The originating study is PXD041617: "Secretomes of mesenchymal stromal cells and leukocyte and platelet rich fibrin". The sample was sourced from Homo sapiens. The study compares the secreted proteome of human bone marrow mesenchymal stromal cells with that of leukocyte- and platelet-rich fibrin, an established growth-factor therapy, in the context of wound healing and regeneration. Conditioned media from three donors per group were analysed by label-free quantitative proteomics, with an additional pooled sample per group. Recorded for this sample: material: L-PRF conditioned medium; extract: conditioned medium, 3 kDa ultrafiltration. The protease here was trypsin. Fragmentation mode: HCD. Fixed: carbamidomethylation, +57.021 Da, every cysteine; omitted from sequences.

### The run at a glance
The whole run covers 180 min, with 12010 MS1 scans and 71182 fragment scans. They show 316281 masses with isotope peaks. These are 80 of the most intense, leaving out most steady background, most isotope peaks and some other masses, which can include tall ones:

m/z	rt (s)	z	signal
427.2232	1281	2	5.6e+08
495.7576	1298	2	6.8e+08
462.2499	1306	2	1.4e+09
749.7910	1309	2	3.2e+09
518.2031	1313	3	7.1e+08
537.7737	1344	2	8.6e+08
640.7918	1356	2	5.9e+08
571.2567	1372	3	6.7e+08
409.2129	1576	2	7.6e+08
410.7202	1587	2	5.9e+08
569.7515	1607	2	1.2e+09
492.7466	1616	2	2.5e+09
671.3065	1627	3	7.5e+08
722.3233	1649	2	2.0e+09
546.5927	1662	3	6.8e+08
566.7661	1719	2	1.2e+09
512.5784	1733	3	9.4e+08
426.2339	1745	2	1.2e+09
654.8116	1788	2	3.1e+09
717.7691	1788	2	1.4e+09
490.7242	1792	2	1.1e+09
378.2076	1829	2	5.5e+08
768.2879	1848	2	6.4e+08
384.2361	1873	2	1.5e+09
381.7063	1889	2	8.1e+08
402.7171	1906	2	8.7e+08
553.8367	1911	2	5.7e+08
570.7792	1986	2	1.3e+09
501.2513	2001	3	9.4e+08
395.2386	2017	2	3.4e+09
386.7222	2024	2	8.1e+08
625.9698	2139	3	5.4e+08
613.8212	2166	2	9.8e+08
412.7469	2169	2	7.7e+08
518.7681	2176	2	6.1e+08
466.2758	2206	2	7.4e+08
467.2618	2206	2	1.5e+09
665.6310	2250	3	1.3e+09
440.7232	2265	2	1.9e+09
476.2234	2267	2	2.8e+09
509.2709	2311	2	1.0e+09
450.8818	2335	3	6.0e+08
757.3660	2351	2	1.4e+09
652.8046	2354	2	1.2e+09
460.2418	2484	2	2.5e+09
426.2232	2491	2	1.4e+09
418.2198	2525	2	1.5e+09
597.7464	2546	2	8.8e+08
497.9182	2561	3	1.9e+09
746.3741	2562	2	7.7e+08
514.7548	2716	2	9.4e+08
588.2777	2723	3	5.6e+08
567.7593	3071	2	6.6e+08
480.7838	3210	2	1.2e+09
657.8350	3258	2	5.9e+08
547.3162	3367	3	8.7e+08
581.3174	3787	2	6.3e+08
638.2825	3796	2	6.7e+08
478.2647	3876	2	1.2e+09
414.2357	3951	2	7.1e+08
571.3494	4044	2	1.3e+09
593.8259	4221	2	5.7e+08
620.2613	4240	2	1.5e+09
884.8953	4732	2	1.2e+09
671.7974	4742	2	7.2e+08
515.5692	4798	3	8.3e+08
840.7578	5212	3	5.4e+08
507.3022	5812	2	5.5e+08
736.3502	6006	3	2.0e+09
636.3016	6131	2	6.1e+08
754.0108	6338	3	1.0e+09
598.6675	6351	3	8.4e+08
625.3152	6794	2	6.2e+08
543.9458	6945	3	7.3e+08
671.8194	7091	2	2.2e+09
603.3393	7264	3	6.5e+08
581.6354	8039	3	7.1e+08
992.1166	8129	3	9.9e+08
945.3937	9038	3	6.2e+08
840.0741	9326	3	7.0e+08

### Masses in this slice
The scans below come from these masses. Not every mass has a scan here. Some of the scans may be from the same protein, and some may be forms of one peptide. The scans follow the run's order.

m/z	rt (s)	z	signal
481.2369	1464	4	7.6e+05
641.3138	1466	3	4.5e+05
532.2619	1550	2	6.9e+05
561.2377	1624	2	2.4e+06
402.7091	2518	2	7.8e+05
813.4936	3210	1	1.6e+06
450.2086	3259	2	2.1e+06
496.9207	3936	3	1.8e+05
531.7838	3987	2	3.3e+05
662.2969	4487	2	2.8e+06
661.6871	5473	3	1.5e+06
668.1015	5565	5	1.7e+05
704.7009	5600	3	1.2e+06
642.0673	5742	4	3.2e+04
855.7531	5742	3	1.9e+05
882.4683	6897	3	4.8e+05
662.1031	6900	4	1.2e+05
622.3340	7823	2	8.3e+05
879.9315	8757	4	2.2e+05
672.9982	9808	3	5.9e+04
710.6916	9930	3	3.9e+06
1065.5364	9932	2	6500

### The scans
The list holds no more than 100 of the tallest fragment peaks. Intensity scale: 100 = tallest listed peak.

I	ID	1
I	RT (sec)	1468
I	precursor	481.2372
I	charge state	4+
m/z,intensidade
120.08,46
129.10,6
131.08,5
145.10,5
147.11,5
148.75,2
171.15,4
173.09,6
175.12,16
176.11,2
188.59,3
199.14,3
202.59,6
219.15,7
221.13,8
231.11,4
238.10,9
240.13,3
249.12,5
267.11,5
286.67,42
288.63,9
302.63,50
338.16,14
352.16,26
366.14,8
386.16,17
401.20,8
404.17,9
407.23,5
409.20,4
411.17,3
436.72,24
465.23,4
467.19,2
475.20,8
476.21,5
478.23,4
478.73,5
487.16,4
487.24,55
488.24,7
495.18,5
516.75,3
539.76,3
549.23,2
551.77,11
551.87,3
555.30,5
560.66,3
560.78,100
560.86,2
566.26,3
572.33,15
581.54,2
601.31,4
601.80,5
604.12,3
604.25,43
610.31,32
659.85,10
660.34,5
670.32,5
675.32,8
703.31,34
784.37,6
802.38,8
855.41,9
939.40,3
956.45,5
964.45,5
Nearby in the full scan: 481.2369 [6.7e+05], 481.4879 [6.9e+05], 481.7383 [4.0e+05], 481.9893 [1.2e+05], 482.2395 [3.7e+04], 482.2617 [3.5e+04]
Assignments: 175.12 y1, 572.33 y5, 286.67 y5^2, 401.20 y7^2, 436.72 y8^2, 487.24 y9^2, 560.78 y10^2, 610.31 y11^2, 659.85 y12^2, 267.11 b2, 404.17 b3, 202.59 b3^2, 475.20 b4, 238.10 b4^2, 604.25 b5, 302.63 b5^2, 703.31 b6, 352.16 b6^2, 802.38 b7, 555.30 y5-NH3, 670.32 y6-NH3, 855.41 y8-NH3, 956.45 y9-NH3, 478.23 y9-H2O^2, 478.73 y9-NH3^2, 551.77 y10-H2O^2, 601.31 y11-H2O^2, 601.80 y11-NH3^2, 386.16 b3-H2O, 784.37 b7-H2O, 516.75 b9-H2O^2, 675.32 a6, 145.10 int. TA-CO, 171.15 int. VV-CO, 173.09 int. TA, 199.14 int. VV, 221.13 int. FT-CO, 231.11 int. FT-H2O, 249.12 int. FT, 120.08 imm(F)
Rank 1: HEHAEVVFTANDSGPRR
Confidence in the match: confident
Protein: Transthyretin (TTR, P02766)

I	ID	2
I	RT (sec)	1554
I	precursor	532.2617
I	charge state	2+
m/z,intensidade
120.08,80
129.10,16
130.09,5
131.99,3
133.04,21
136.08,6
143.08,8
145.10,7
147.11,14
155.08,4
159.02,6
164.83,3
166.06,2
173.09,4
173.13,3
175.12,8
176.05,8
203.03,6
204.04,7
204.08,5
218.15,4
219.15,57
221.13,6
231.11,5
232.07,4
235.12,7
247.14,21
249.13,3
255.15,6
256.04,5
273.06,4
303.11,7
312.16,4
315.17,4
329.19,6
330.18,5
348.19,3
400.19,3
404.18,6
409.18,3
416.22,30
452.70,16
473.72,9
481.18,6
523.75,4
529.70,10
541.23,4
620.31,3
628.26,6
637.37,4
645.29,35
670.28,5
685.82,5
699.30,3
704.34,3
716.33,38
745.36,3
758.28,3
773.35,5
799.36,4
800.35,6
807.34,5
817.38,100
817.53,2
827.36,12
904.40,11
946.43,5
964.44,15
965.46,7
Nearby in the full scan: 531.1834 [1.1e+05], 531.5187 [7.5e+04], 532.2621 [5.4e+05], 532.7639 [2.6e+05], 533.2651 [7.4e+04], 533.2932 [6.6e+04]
Assignments: 175.12 y1, 329.19 y3, 416.22 y4, 645.29 y6, 716.33 y7, 817.38 y8, 964.44 y9, 247.14 b2, 348.19 b3, 255.15 y2-NH3, 312.16 y3-NH3, 699.30 y7-NH3, 799.36 y8-H2O, 800.35 y8-NH3, 400.19 y8-H2O^2, 946.43 y9-H2O, 473.72 y9-H2O^2, 330.18 b3-H2O, 219.15 a2, 523.75 precursor-NH3^2, 145.10 int. TA-CO, 155.08 int. GP, 173.09 int. TA, 120.08 imm(F)
Rank 1: VFTANDSGPR
Confidence in the match: confident
Protein: Transthyretin (TTR, P02766)

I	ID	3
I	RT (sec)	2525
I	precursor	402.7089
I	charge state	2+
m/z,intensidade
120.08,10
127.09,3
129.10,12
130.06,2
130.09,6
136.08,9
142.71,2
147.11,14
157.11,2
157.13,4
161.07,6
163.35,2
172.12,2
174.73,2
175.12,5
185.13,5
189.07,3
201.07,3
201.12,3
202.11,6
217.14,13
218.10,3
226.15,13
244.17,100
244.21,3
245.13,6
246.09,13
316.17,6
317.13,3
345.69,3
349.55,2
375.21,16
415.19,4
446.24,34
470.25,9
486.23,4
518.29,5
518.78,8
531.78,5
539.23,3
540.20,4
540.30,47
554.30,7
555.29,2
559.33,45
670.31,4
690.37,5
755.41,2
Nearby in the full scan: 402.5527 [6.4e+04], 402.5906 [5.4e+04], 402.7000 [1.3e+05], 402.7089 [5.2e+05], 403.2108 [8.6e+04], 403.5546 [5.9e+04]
Assignments: 147.11 y1, 244.17 y2, 375.21 y3, 446.24 y4, 559.33 y5, 690.37 y6, 345.69 y6^2, 246.09 b3, 129.10 y1-H2O, 130.09 y1-NH3, 226.15 y2-H2O, 218.10 a3, 157.13 int. LA-CO, 161.07 int. GM-CO, 185.13 int. LA, 189.07 int. GM, 217.14 int. ML-CO, 245.13 int. ML, 316.17 int. MLA
Rank 1: GGMLAMPK
Confidence in the match: confident
Protein: Collectin-10 (COLEC10, Q9Y6Z7)

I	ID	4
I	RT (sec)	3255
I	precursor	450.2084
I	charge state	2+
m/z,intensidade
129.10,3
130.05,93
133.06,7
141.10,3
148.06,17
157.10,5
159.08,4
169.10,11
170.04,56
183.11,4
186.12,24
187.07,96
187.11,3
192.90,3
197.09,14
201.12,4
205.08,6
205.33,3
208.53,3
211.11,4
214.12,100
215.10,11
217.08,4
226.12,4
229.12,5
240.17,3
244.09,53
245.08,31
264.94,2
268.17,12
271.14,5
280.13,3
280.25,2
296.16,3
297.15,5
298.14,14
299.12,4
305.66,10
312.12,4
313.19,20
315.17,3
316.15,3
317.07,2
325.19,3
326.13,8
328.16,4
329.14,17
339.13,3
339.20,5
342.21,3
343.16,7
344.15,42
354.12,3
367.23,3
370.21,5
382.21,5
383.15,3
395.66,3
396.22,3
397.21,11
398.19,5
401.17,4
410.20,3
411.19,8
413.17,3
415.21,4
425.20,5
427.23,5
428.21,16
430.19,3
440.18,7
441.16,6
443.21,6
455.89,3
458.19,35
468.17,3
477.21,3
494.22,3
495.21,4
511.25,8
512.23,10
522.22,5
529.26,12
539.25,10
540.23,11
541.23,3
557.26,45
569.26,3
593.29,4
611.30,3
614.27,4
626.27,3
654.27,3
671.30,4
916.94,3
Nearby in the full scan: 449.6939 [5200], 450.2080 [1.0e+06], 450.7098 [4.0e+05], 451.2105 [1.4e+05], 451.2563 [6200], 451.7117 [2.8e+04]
Assignments: -
Rank 1: unassigned

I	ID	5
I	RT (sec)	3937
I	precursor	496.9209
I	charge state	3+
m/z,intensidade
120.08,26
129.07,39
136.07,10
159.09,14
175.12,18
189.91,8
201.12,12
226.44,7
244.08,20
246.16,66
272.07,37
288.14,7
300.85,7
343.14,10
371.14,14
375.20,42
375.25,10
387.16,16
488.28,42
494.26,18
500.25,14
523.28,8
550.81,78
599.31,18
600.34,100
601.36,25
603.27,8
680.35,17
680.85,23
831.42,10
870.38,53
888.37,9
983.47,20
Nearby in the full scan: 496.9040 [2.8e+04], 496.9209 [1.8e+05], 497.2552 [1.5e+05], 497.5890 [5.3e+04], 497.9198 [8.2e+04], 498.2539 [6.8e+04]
Assignments: 175.12 y1, 246.16 y2, 375.20 y3, 488.28 y4, 831.42 y7, 494.26 y8^2, 550.81 y9^2, 600.34 y10^2, 680.35 y11^2, 272.07 b2-H2O, 371.14 b3-H2O, 870.38 b7-H2O, 983.47 b8-H2O, 387.16 int. RDD, 500.25 int. LRDD, 680.85 y11^2 M+1
Rank 1: ECVLRDDLLEAR
Confidence in the match: confident
Protein: Rho GTPase-activating protein 45 (ARHGAP45, Q92619)

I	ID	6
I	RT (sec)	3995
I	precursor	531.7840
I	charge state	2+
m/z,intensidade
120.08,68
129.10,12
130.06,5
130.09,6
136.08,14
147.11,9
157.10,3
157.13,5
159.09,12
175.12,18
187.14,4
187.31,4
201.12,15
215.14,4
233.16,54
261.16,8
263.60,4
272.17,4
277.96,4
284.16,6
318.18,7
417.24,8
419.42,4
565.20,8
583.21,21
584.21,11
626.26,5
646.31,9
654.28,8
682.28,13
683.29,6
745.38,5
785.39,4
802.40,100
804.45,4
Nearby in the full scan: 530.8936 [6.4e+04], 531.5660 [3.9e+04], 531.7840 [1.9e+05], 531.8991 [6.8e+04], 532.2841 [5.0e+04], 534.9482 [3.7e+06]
Assignments: 175.12 y1, 745.38 y6, 802.40 y7, 261.16 b2, 318.18 b3, 417.24 b4, 646.31 b6, 785.39 y7-NH3, 233.16 a2, 129.10 int. GV-CO, 157.10 int. GV, 120.08 imm(F)
Rank 1: FIGVNDLER
Confidence in the match: confident
Protein: Collectin-10 (COLEC10, Q9Y6Z7)

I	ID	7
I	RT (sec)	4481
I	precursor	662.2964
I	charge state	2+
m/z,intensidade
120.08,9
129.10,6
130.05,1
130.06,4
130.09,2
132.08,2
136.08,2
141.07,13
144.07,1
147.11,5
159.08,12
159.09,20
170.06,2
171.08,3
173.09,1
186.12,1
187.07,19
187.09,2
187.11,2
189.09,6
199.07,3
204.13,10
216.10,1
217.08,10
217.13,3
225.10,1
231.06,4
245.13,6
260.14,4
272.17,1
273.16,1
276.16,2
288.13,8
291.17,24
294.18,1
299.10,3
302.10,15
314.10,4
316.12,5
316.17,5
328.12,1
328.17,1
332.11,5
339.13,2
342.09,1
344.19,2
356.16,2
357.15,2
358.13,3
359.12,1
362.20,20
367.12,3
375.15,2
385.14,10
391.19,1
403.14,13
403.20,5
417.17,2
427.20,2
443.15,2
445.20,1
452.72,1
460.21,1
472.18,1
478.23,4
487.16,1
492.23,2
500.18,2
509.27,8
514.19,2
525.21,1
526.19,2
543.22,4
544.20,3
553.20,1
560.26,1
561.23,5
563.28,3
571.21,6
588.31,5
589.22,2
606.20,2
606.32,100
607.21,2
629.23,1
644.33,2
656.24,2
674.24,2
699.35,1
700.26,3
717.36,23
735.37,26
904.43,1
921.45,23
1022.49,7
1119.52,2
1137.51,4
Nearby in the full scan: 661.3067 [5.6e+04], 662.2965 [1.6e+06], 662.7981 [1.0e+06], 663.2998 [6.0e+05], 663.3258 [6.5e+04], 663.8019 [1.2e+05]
Assignments: 147.11 y1, 204.13 y2, 291.17 y3, 362.20 y4, 509.27 y5, 606.32 y6, 735.37 y7, 921.45 y8, 1022.49 y9, 1137.51 y10, 187.07 b2, 302.10 b3, 403.14 b4, 589.22 b5, 129.10 y1-H2O, 130.09 y1-NH3, 186.12 y2-H2O, 187.11 y2-NH3, 273.16 y3-H2O, 588.31 y6-H2O, 717.36 y7-H2O, 452.72 y8-NH3^2, 560.26 y10-H2O^2, 385.14 b4-H2O, 571.21 b5-H2O, 700.26 b6-H2O, 159.08 a2, 375.15 a4, 561.23 a5, 189.09 int. DT-CO, 199.07 int. DT-H2O, 216.10 int. ASG, 217.08 int. DT, 217.13 int. PF-CO, 231.06 int. DD, 245.13 int. PF, 260.14 int. TW-CO, 288.13 int. TW, 314.10 int. DDT-H2O, 332.11 int. DDT, 403.20 int. PFAS, 417.17 int. TWE, 120.08 imm(F), 159.09 imm(W)
Rank 1: ADDTWEPFASGK
Confidence in the match: confident
Protein: Transthyretin (TTR, P02766)

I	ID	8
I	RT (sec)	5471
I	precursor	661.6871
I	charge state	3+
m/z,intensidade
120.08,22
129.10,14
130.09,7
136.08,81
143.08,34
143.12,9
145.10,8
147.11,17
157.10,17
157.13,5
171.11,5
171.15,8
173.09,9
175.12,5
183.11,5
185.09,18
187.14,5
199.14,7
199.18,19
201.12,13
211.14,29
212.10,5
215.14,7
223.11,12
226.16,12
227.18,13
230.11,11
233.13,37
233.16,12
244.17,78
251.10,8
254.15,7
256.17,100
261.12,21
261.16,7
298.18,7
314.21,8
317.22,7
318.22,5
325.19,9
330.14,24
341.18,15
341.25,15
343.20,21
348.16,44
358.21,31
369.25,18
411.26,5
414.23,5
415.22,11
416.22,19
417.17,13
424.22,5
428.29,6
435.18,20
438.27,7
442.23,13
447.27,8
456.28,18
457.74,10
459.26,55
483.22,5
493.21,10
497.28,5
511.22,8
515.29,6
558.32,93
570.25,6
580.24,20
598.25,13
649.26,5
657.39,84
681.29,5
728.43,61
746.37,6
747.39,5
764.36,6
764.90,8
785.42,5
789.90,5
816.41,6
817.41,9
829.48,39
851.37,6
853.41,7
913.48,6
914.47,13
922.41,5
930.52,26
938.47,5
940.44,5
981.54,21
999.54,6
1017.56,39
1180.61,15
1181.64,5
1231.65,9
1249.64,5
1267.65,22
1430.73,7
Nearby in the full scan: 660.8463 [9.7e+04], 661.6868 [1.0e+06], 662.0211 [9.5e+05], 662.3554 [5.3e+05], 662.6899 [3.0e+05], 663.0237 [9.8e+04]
Assignments: 147.11 y1, 244.17 y2, 358.21 y3, 459.26 y4, 558.32 y5, 657.39 y6, 728.43 y7, 829.48 y8, 930.52 y9, 1017.56 y10, 1180.61 y11, 1267.65 y12, 143.08 b2, 256.17 b3, 369.25 b4, 456.28 b5, 129.10 y1-H2O, 130.09 y1-NH3, 226.16 y2-H2O, 341.18 y3-NH3, 442.23 y4-NH3, 999.54 y10-H2O, 1249.64 y12-H2O, 438.27 b5-H2O, 785.42 b8-H2O, 341.25 a4, 428.29 a5, 143.12 int. AV-CO, 145.10 int. TA-CO, 157.10 int. SP-CO, 171.11 int. AV, 171.15 int. VV-CO, 173.09 int. TA, 183.11 int. LS-H2O, 185.09 int. SP, 199.14 int. VV, 199.18 int. LL-CO, 201.12 int. LS, 212.10 int. NP, 223.11 int. YS-CO, 227.18 int. LL, 233.13 int. PY-CO, 251.10 int. YS, 261.12 int. PY, 298.18 int. LSP, 314.21 int. LLS, 330.14 int. SPY-H2O, 348.16 int. SPY, 414.23 int. VVTN, 435.18 int. SPYS, 511.22 int. PYSY, 598.25 int. PYSYS, 136.08 imm(Y)
Rank 1: AALLSPYSYSTTAVVTNPK
Confidence in the match: confident
Protein: Transthyretin (TTR, P02766)

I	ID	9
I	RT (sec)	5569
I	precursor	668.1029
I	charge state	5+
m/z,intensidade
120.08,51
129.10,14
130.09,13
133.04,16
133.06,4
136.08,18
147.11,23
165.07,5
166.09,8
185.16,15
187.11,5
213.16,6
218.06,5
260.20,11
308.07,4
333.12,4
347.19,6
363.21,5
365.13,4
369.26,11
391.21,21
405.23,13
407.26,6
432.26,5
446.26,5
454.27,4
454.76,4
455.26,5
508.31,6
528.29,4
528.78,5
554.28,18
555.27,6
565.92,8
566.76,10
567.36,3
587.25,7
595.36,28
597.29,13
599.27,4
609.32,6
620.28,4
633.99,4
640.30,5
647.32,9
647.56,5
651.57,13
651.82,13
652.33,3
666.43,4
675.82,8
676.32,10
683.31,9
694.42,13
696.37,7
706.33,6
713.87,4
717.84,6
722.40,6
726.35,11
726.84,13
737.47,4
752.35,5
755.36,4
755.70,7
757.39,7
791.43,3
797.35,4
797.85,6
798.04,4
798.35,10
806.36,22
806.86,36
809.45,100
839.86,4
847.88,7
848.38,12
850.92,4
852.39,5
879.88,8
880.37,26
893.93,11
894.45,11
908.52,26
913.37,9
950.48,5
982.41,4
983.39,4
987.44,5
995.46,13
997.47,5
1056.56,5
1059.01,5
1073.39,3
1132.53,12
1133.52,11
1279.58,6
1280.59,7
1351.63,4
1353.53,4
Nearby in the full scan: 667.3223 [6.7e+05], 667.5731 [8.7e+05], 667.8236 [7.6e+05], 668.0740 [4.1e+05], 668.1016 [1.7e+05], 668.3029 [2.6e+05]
Assignments: 147.11 y1, 347.19 y3, 446.26 y4, 609.32 y5, 722.40 y6, 713.87 y12^2, 757.39 y13^2, 893.93 y15^2, 950.48 y16^2, 633.99 y16^3, 1059.01 y18^2, 706.33 y18^3, 1132.53 y19^2, 755.36 y19^3, 391.21 b4, 554.28 b5, 683.31 b6, 798.35 b7, 913.37 b8, 1073.39 b9, 129.10 y1-H2O, 130.09 y1-NH3, 1056.56 y9-NH3, 528.29 y9-H2O^2, 528.78 y9-NH3^2, 363.21 a4, 365.13 int. CFG, 120.08 imm(F), 133.04 imm(C(cam)), 136.08 imm(Y), 755.70 y19^3 M+1
Rank 1: HGPVYEDDCFGCLSWSHSETHLLYVAEK
Confidence in the match: confident
Protein: Acylamino-acid-releasing enzyme (APEH, P13798)
Likely also present: LVRPEVDVM[Oxidation]CTAFHDNEETFLK (4+), giving 213.16 b2, 260.20 y2, 369.26 b3, 407.26 y3, 508.31 y4, 595.36 b5, 694.42 b6, 809.45 b7, 908.52 b8, 995.46 y8

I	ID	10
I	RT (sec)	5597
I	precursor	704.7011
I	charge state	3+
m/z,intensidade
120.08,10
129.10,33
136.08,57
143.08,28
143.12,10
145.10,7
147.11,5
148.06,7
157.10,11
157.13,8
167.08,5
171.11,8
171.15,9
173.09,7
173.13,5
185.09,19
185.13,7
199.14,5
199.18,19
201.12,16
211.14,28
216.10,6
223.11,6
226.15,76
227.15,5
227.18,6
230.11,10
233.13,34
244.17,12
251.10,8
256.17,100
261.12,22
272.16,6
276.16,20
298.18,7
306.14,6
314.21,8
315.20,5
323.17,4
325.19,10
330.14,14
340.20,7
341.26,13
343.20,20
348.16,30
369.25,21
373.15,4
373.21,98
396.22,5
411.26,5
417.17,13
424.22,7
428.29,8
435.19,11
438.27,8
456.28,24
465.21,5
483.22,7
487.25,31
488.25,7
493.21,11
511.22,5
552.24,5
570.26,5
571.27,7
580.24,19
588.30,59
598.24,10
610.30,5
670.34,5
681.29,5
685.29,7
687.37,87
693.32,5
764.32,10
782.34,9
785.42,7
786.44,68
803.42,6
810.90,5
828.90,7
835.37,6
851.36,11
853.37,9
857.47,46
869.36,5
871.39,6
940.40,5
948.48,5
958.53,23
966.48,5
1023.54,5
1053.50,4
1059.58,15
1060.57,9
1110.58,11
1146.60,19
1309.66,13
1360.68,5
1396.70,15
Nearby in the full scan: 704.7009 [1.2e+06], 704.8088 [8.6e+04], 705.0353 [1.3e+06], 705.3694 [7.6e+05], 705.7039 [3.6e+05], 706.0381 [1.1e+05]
Against scan 8, the neutral mass is about 129.04 Da heavier. Recurring here: that scan's b2, b3, b4 and b5. Shifted by that mass: that scan's y1 to 276.16 (y2 here), y2 to 373.21 (y3 here), y3 to 487.25 (y4 here), y4 to 588.30 (y5 here), y5 to 687.37 (y6 here).
Assignments: 148.06 y1, 276.16 y2, 373.21 y3, 487.25 y4, 588.30 y5, 687.37 y6, 786.44 y7, 857.47 y8, 958.53 y9, 1146.60 y11, 1309.66 y12, 1396.70 y13, 828.90 y15^2, 143.08 b2, 256.17 b3, 369.25 b4, 456.28 b5, 803.42 b8, 966.48 b9, 571.27 y5-NH3, 670.34 y6-NH3, 438.27 b5-H2O, 785.42 b8-H2O, 948.48 b9-H2O, 341.26 a4, 428.29 a5, 143.12 int. AV-CO, 145.10 int. TA-CO, 157.10 int. SP-CO, 157.13 int. AL-CO, 167.08 int. SP-H2O, 171.11 int. AV, 171.15 int. VV-CO, 173.09 int. TA, 173.13 int. LS-CO, 185.09 int. SP, 185.13 int. AL, 199.14 int. VV, 199.18 int. LL-CO, 201.12 int. LS, 216.10 int. TN, 223.11 int. YS-CO, 226.15 int. PK, 227.18 int. LL, 233.13 int. PY-CO, 251.10 int. YS, 261.12 int. PY, 272.16 int. TAV, 298.18 int. LSP, 314.21 int. LLS, 330.14 int. SPY-H2O, 340.20 int. NPK, 348.16 int. SPY, 411.26 int. LLSP, 435.19 int. SPYS, 511.22 int. PYSY, 136.08 imm(Y)
Rank 1: AALLSPYSYSTTAVVTNPKE
Confidence in the match: confident
Protein: Transthyretin (TTR, P02766)

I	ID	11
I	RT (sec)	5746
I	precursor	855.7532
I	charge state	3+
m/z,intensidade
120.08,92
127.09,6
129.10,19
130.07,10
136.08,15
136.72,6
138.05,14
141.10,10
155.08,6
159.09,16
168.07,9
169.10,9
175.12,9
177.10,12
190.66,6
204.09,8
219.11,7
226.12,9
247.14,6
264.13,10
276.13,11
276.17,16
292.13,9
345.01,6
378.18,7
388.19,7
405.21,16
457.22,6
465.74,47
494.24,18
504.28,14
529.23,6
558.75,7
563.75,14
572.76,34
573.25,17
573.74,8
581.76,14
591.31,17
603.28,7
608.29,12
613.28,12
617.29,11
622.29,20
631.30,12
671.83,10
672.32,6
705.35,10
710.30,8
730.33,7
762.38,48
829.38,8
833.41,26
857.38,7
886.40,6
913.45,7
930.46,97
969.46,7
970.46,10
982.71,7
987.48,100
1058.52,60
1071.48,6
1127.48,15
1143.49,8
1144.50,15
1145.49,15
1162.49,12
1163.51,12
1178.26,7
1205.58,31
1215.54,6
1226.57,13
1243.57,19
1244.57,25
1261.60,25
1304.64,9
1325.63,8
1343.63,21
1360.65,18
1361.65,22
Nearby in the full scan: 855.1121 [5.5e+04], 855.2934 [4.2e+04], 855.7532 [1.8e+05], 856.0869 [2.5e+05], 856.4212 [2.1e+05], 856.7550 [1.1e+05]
Assignments: 175.12 y1, 276.17 y2, 591.31 y5, 705.35 y6, 762.38 y7, 833.41 y8, 930.46 y9, 465.74 y9^2, 987.48 y10, 494.24 y10^2, 1058.52 y11, 1205.58 y12, 1304.64 y13, 292.13 b2, 405.21 b3, 504.28 b4, 1162.49 b10, 581.76 b10^2, 1261.60 b11, 631.30 b11^2, 1360.65 b12, 913.45 y9-NH3, 457.22 y9-NH3^2, 969.46 y10-H2O, 970.46 y10-NH3, 388.19 b3-NH3, 886.40 b7-NH3, 1144.50 b10-H2O, 1145.49 b10-NH3, 572.76 b10-H2O^2, 573.25 b10-NH3^2, 1243.57 b11-H2O, 1244.57 b11-NH3, 622.29 b11-H2O^2, 1343.63 b12-NH3, 671.83 b12-H2O^2, 672.32 b12-NH3^2, 264.13 a2, 127.09 int. GP-CO, 141.10 int. PA-CO, 155.08 int. GP, 169.10 int. PA, 219.11 int. FA, 226.12 int. AGP, 276.13 int. FAG, 120.08 imm(F), 136.08 imm(Y), 1361.65 b12 M+1
Rank 1: QYLVFHDGDSVVFAGPAGNSVETR
Confidence in the match: confident
Protein: Acylamino-acid-releasing enzyme (APEH, P13798)

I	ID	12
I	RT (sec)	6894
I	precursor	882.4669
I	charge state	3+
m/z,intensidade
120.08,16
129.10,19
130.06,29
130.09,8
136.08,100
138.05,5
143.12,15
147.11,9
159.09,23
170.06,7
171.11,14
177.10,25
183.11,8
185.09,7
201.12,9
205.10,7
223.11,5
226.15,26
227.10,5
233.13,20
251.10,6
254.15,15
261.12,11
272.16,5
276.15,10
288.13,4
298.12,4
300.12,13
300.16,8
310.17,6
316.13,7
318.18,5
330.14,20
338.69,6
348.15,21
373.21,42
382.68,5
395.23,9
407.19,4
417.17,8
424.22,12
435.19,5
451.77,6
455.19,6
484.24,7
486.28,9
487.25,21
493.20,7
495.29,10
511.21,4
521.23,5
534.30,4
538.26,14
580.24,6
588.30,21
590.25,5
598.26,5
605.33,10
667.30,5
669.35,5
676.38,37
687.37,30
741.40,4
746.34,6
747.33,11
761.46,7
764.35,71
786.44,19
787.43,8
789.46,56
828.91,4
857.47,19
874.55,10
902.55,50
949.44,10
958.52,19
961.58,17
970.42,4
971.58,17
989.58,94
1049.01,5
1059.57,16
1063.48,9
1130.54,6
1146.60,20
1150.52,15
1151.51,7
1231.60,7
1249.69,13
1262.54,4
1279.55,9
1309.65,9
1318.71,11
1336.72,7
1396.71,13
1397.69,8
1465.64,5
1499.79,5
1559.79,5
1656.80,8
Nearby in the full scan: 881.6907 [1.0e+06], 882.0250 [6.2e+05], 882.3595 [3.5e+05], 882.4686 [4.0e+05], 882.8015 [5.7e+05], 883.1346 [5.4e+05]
Against scan 10, the neutral mass is about 533.30 Da heavier. Shared peaks include that scan's y6, y7, y8, y9, y11, y12, y13 and y15^2. Moved by the same mass: that scan's b2 to 676.38 (b6 here), b3 to 789.46 (b7 here), b4 to 902.55 (b8 here), b5 to 989.58 (b9 here), b8 to 1336.72 (b12 here).
Assignments: 276.15 y2, 373.21 y3, 487.25 y4, 588.30 y5, 687.37 y6, 786.44 y7, 857.47 y8, 958.52 y9, 1059.57 y10, 1146.60 y11, 1309.65 y12, 1396.71 y13, 1656.80 y15, 828.91 y15^2, 534.30 b4, 605.33 b5, 676.38 b6, 338.69 b6^2, 789.46 b7, 395.23 b7^2, 902.55 b8, 451.77 b8^2, 989.58 b9, 495.29 b9^2, 1249.69 b11, 1336.72 b12, 1499.79 b13, 669.35 y6-H2O, 971.58 b9-H2O, 486.28 b9-H2O^2, 1318.71 b12-H2O, 741.40 b13-H2O^2, 761.46 a7, 874.55 a8, 961.58 a9, 143.12 int. AV-CO, 171.11 int. AV, 183.11 int. LS-H2O, 185.09 int. SP, 201.12 int. LS, 223.11 int. YS-CO, 226.15 int. PK, 233.13 int. PY-CO, 251.10 int. YS, 254.15 int. TAV-H2O, 261.12 int. PY, 272.16 int. TAV, 330.14 int. SPY-H2O, 348.15 int. SPY, 435.19 int. SPYS, 511.21 int. PYSY, 136.08 imm(Y)
Rank 1: RYTIAALLSPYSYSTTAVVTNPKE
Confidence in the match: confident
Protein: Transthyretin (TTR, P02766)

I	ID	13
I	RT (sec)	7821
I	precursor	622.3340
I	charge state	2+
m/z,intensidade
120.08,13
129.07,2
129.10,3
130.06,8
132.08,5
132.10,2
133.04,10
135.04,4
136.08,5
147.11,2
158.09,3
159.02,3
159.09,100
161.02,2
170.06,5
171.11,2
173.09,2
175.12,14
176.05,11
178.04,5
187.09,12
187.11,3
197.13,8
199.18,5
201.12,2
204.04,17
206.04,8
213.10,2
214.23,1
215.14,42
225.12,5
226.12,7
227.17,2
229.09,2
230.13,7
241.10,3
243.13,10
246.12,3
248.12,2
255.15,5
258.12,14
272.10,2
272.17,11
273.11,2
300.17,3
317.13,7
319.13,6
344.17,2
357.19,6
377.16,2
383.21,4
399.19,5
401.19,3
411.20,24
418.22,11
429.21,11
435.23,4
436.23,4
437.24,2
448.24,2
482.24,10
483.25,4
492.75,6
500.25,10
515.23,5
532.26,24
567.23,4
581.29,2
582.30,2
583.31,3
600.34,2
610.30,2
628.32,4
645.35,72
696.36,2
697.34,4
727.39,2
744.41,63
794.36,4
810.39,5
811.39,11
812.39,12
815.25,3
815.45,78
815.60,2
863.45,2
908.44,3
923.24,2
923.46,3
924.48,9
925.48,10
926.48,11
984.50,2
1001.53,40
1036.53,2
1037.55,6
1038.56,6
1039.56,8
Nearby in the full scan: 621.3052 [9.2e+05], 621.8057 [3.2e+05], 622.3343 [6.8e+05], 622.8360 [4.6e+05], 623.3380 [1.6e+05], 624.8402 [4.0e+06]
Assignments: 175.12 y1, 418.22 y3, 532.26 y4, 645.35 y5, 744.41 y6, 815.45 y7, 1001.53 y8, 243.13 b2, 429.21 b3, 500.25 b4, 158.09 y1-NH3, 344.17 y2-NH3, 401.19 y3-NH3, 515.23 y4-NH3, 628.32 y5-NH3, 727.39 y6-NH3, 984.50 y8-NH3, 492.75 y8-NH3^2, 225.12 b2-H2O, 411.20 b3-H2O, 482.24 b4-H2O, 215.14 a2, 171.11 int. AV, 230.13 int. WA-CO, 258.12 int. WA, 300.17 int. LW, 357.19 int. WAV, 159.09 imm(W)
Rank 1: ELWAVLNGWR
Confidence in the match: confident
Protein: Sorcin (SRI, P30626)

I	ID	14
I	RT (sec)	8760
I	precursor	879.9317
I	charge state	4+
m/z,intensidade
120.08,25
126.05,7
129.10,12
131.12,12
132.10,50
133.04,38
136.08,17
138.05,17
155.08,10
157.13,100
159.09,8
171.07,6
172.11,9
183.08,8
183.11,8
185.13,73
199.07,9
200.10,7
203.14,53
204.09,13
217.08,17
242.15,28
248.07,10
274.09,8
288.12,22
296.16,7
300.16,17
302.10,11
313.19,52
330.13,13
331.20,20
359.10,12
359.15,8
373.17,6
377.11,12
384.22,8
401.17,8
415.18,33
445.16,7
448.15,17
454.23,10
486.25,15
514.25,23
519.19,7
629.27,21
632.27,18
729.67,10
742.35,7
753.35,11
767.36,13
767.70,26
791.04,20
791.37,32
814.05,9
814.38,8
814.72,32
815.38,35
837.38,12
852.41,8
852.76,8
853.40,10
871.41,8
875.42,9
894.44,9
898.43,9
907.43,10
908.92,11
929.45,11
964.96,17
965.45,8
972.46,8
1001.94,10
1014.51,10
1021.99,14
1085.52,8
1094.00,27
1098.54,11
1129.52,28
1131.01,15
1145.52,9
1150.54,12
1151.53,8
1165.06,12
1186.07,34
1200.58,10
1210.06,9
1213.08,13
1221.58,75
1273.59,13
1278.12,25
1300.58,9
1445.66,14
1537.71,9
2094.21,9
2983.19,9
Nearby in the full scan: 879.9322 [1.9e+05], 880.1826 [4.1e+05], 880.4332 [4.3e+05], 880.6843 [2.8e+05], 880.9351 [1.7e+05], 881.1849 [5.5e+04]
Assignments: 132.10 y1, 203.14 y2, 331.20 y3, 1210.06 y24^2, 185.13 b2, 300.16 b3, 415.18 b4, 514.25 b5, 629.27 b6, 742.35 b7, 871.41 b8, 1098.54 b10, 972.46 b18^2, 1094.00 b21^2, 729.67 b21^3, 1150.54 b22^2, 767.36 b22^3, 1186.07 b23^2, 791.04 b23^3, 1221.58 b24^2, 814.72 b24^3, 1278.12 b25^2, 852.41 b25^3, 313.19 y3-H2O, 1200.58 y12-NH3, 853.40 b8-H2O, 1213.08 b24-NH3^2, 157.13 a2, 486.25 a5, 875.42 precursor-H2O^4, 172.11 int. QA-CO, 199.07 int. SE-H2O, 200.10 int. QA, 217.08 int. SE, 242.15 int. LQ, 248.07 int. CS, 288.12 int. SEA, 302.10 int. ADD, 330.13 int. DDV, 359.10 int. CSE-H2O, 377.11 int. CSE, 384.22 int. AALQ, 401.17 int. ADDV, 445.16 int. DDVD, 448.15 int. CSEA, 133.04 imm(C(cam)), 767.70 b22^3 M+1, 791.37 b23^3 M+1
Rank 1: LADDVDLEQVANETHGHVGADLAALCSEAALQAI
Confidence in the match: confident
Protein: Transitional endoplasmic reticulum ATPase (VCP, P55072)

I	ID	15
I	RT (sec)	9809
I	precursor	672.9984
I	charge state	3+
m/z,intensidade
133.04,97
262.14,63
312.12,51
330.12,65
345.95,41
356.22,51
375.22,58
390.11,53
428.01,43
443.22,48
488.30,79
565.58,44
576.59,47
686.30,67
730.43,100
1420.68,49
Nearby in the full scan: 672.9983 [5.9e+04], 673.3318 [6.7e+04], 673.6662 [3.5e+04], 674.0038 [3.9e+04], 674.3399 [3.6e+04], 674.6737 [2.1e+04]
Assignments: 262.14 y2, 375.22 y3, 488.30 y4, 730.43 y6, 330.12 b3, 443.22 b4, 686.30 b6, 312.12 b3-H2O, 356.22 int. LEL, 390.11 int. CND, 133.04 imm(C(cam))
Rank 1: EAELQDICNDVLELLDK
Confidence in the match: fairly confident
Protein: 14-3-3 protein beta/alpha (YWHAB, P31946)

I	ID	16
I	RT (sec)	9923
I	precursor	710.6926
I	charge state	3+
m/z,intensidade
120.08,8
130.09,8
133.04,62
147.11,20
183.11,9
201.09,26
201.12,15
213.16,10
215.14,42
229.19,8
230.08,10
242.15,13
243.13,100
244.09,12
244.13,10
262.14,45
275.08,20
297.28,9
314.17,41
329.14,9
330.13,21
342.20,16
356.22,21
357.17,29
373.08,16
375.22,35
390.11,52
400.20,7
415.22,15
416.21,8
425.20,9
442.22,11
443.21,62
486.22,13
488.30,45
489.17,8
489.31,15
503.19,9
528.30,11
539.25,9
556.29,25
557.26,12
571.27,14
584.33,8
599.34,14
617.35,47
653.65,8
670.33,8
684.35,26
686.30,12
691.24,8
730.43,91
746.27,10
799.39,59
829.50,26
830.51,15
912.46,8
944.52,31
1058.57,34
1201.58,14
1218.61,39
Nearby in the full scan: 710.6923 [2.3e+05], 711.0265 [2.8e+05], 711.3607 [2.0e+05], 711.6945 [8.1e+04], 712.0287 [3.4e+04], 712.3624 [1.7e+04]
Compared with scan 15, the neutral mass is about 113.08 Da heavier. Shared peaks include scan 15's y2, y3, y4 and y6. Moved by the same mass: that scan's b3 to 443.21 (b4 here), b4 to 556.29 (b5 here), b6 to 799.39 (b7 here).
Assignments: 147.11 y1, 262.14 y2, 375.22 y3, 488.30 y4, 617.35 y5, 730.43 y6, 829.50 y7, 944.52 y8, 1058.57 y9, 1218.61 y10, 243.13 b2, 314.17 b3, 443.21 b4, 556.29 b5, 684.35 b6, 799.39 b7, 912.46 b8, 130.09 y1-NH3, 244.13 y2-H2O, 599.34 y5-H2O, 1201.58 y10-NH3, 425.20 b4-H2O, 215.14 a2, 415.22 a4, 528.30 a5, 201.09 int. EA, 213.16 int. VL, 230.08 int. ND, 242.15 int. LQ, 244.09 int. QD, 275.08 int. CN, 329.14 int. NDV, 330.13 int. EAE, 342.20 int. VLE, 356.22 int. LEL, 357.17 int. LQD, 390.11 int. CND, 486.22 int. ELQD, 489.17 int. CNDV, 503.19 int. DICN, 133.04 imm(C(cam))
Rank 1: IEAELQDICNDVLELLDK
Confidence in the match: confident
Protein: 14-3-3 protein beta/alpha (YWHAB, P31946)

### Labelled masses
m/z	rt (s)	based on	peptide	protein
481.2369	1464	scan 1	HEHAEVVFTANDSGPRR	TTR
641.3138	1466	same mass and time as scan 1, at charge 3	HEHAEVVFTANDSGPRR	TTR
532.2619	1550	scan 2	VFTANDSGPR	TTR
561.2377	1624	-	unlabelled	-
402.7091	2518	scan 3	GGMLAMPK	COLEC10
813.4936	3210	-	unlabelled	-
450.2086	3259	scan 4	unlabelled	-
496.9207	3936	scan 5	ECVLRDDLLEAR	ARHGAP45
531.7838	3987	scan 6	FIGVNDLER	COLEC10
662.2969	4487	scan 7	ADDTWEPFASGK	TTR
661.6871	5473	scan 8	AALLSPYSYSTTAVVTNPK	TTR
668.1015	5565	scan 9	HGPVYEDDCFGCLSWSHSETHLLYVAEK	APEH
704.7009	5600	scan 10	AALLSPYSYSTTAVVTNPKE	TTR
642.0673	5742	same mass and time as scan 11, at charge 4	QYLVFHDGDSVVFAGPAGNSVETR	APEH
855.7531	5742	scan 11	QYLVFHDGDSVVFAGPAGNSVETR	APEH
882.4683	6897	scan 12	RYTIAALLSPYSYSTTAVVTNPKE	TTR
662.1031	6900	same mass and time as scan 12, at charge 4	RYTIAALLSPYSYSTTAVVTNPKE	TTR
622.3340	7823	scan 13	ELWAVLNGWR	SRI
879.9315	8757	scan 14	LADDVDLEQVANETHGHVGADLAALCSEAALQAI	VCP
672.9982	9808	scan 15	EAELQDICNDVLELLDK	YWHAB
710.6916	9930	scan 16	IEAELQDICNDVLELLDK	YWHAB
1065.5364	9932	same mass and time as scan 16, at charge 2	IEAELQDICNDVLELLDK	YWHAB

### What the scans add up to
- Scans 1, 2, 7, 8, 10 and 12: 6 peptides of Transthyretin (TTR, P02766). These scans cover residues 57-68 and 108-147 of its 147 residues.
- Scans 3 and 6: 2 peptides of Collectin-10 (COLEC10, Q9Y6Z7). These scans cover residues 180-187 and 208-216 of its 277 residues.
- Scans 9 and 11: 2 peptides of Acylamino-acid-releasing enzyme (APEH, P13798). These scans cover residues 66-89 and 141-168 of its 732 residues.
- Scans 15 and 16: 2 peptides of 14-3-3 protein beta/alpha (YWHAB, P31946). These scans cover residues 88-105 of its 246 residues.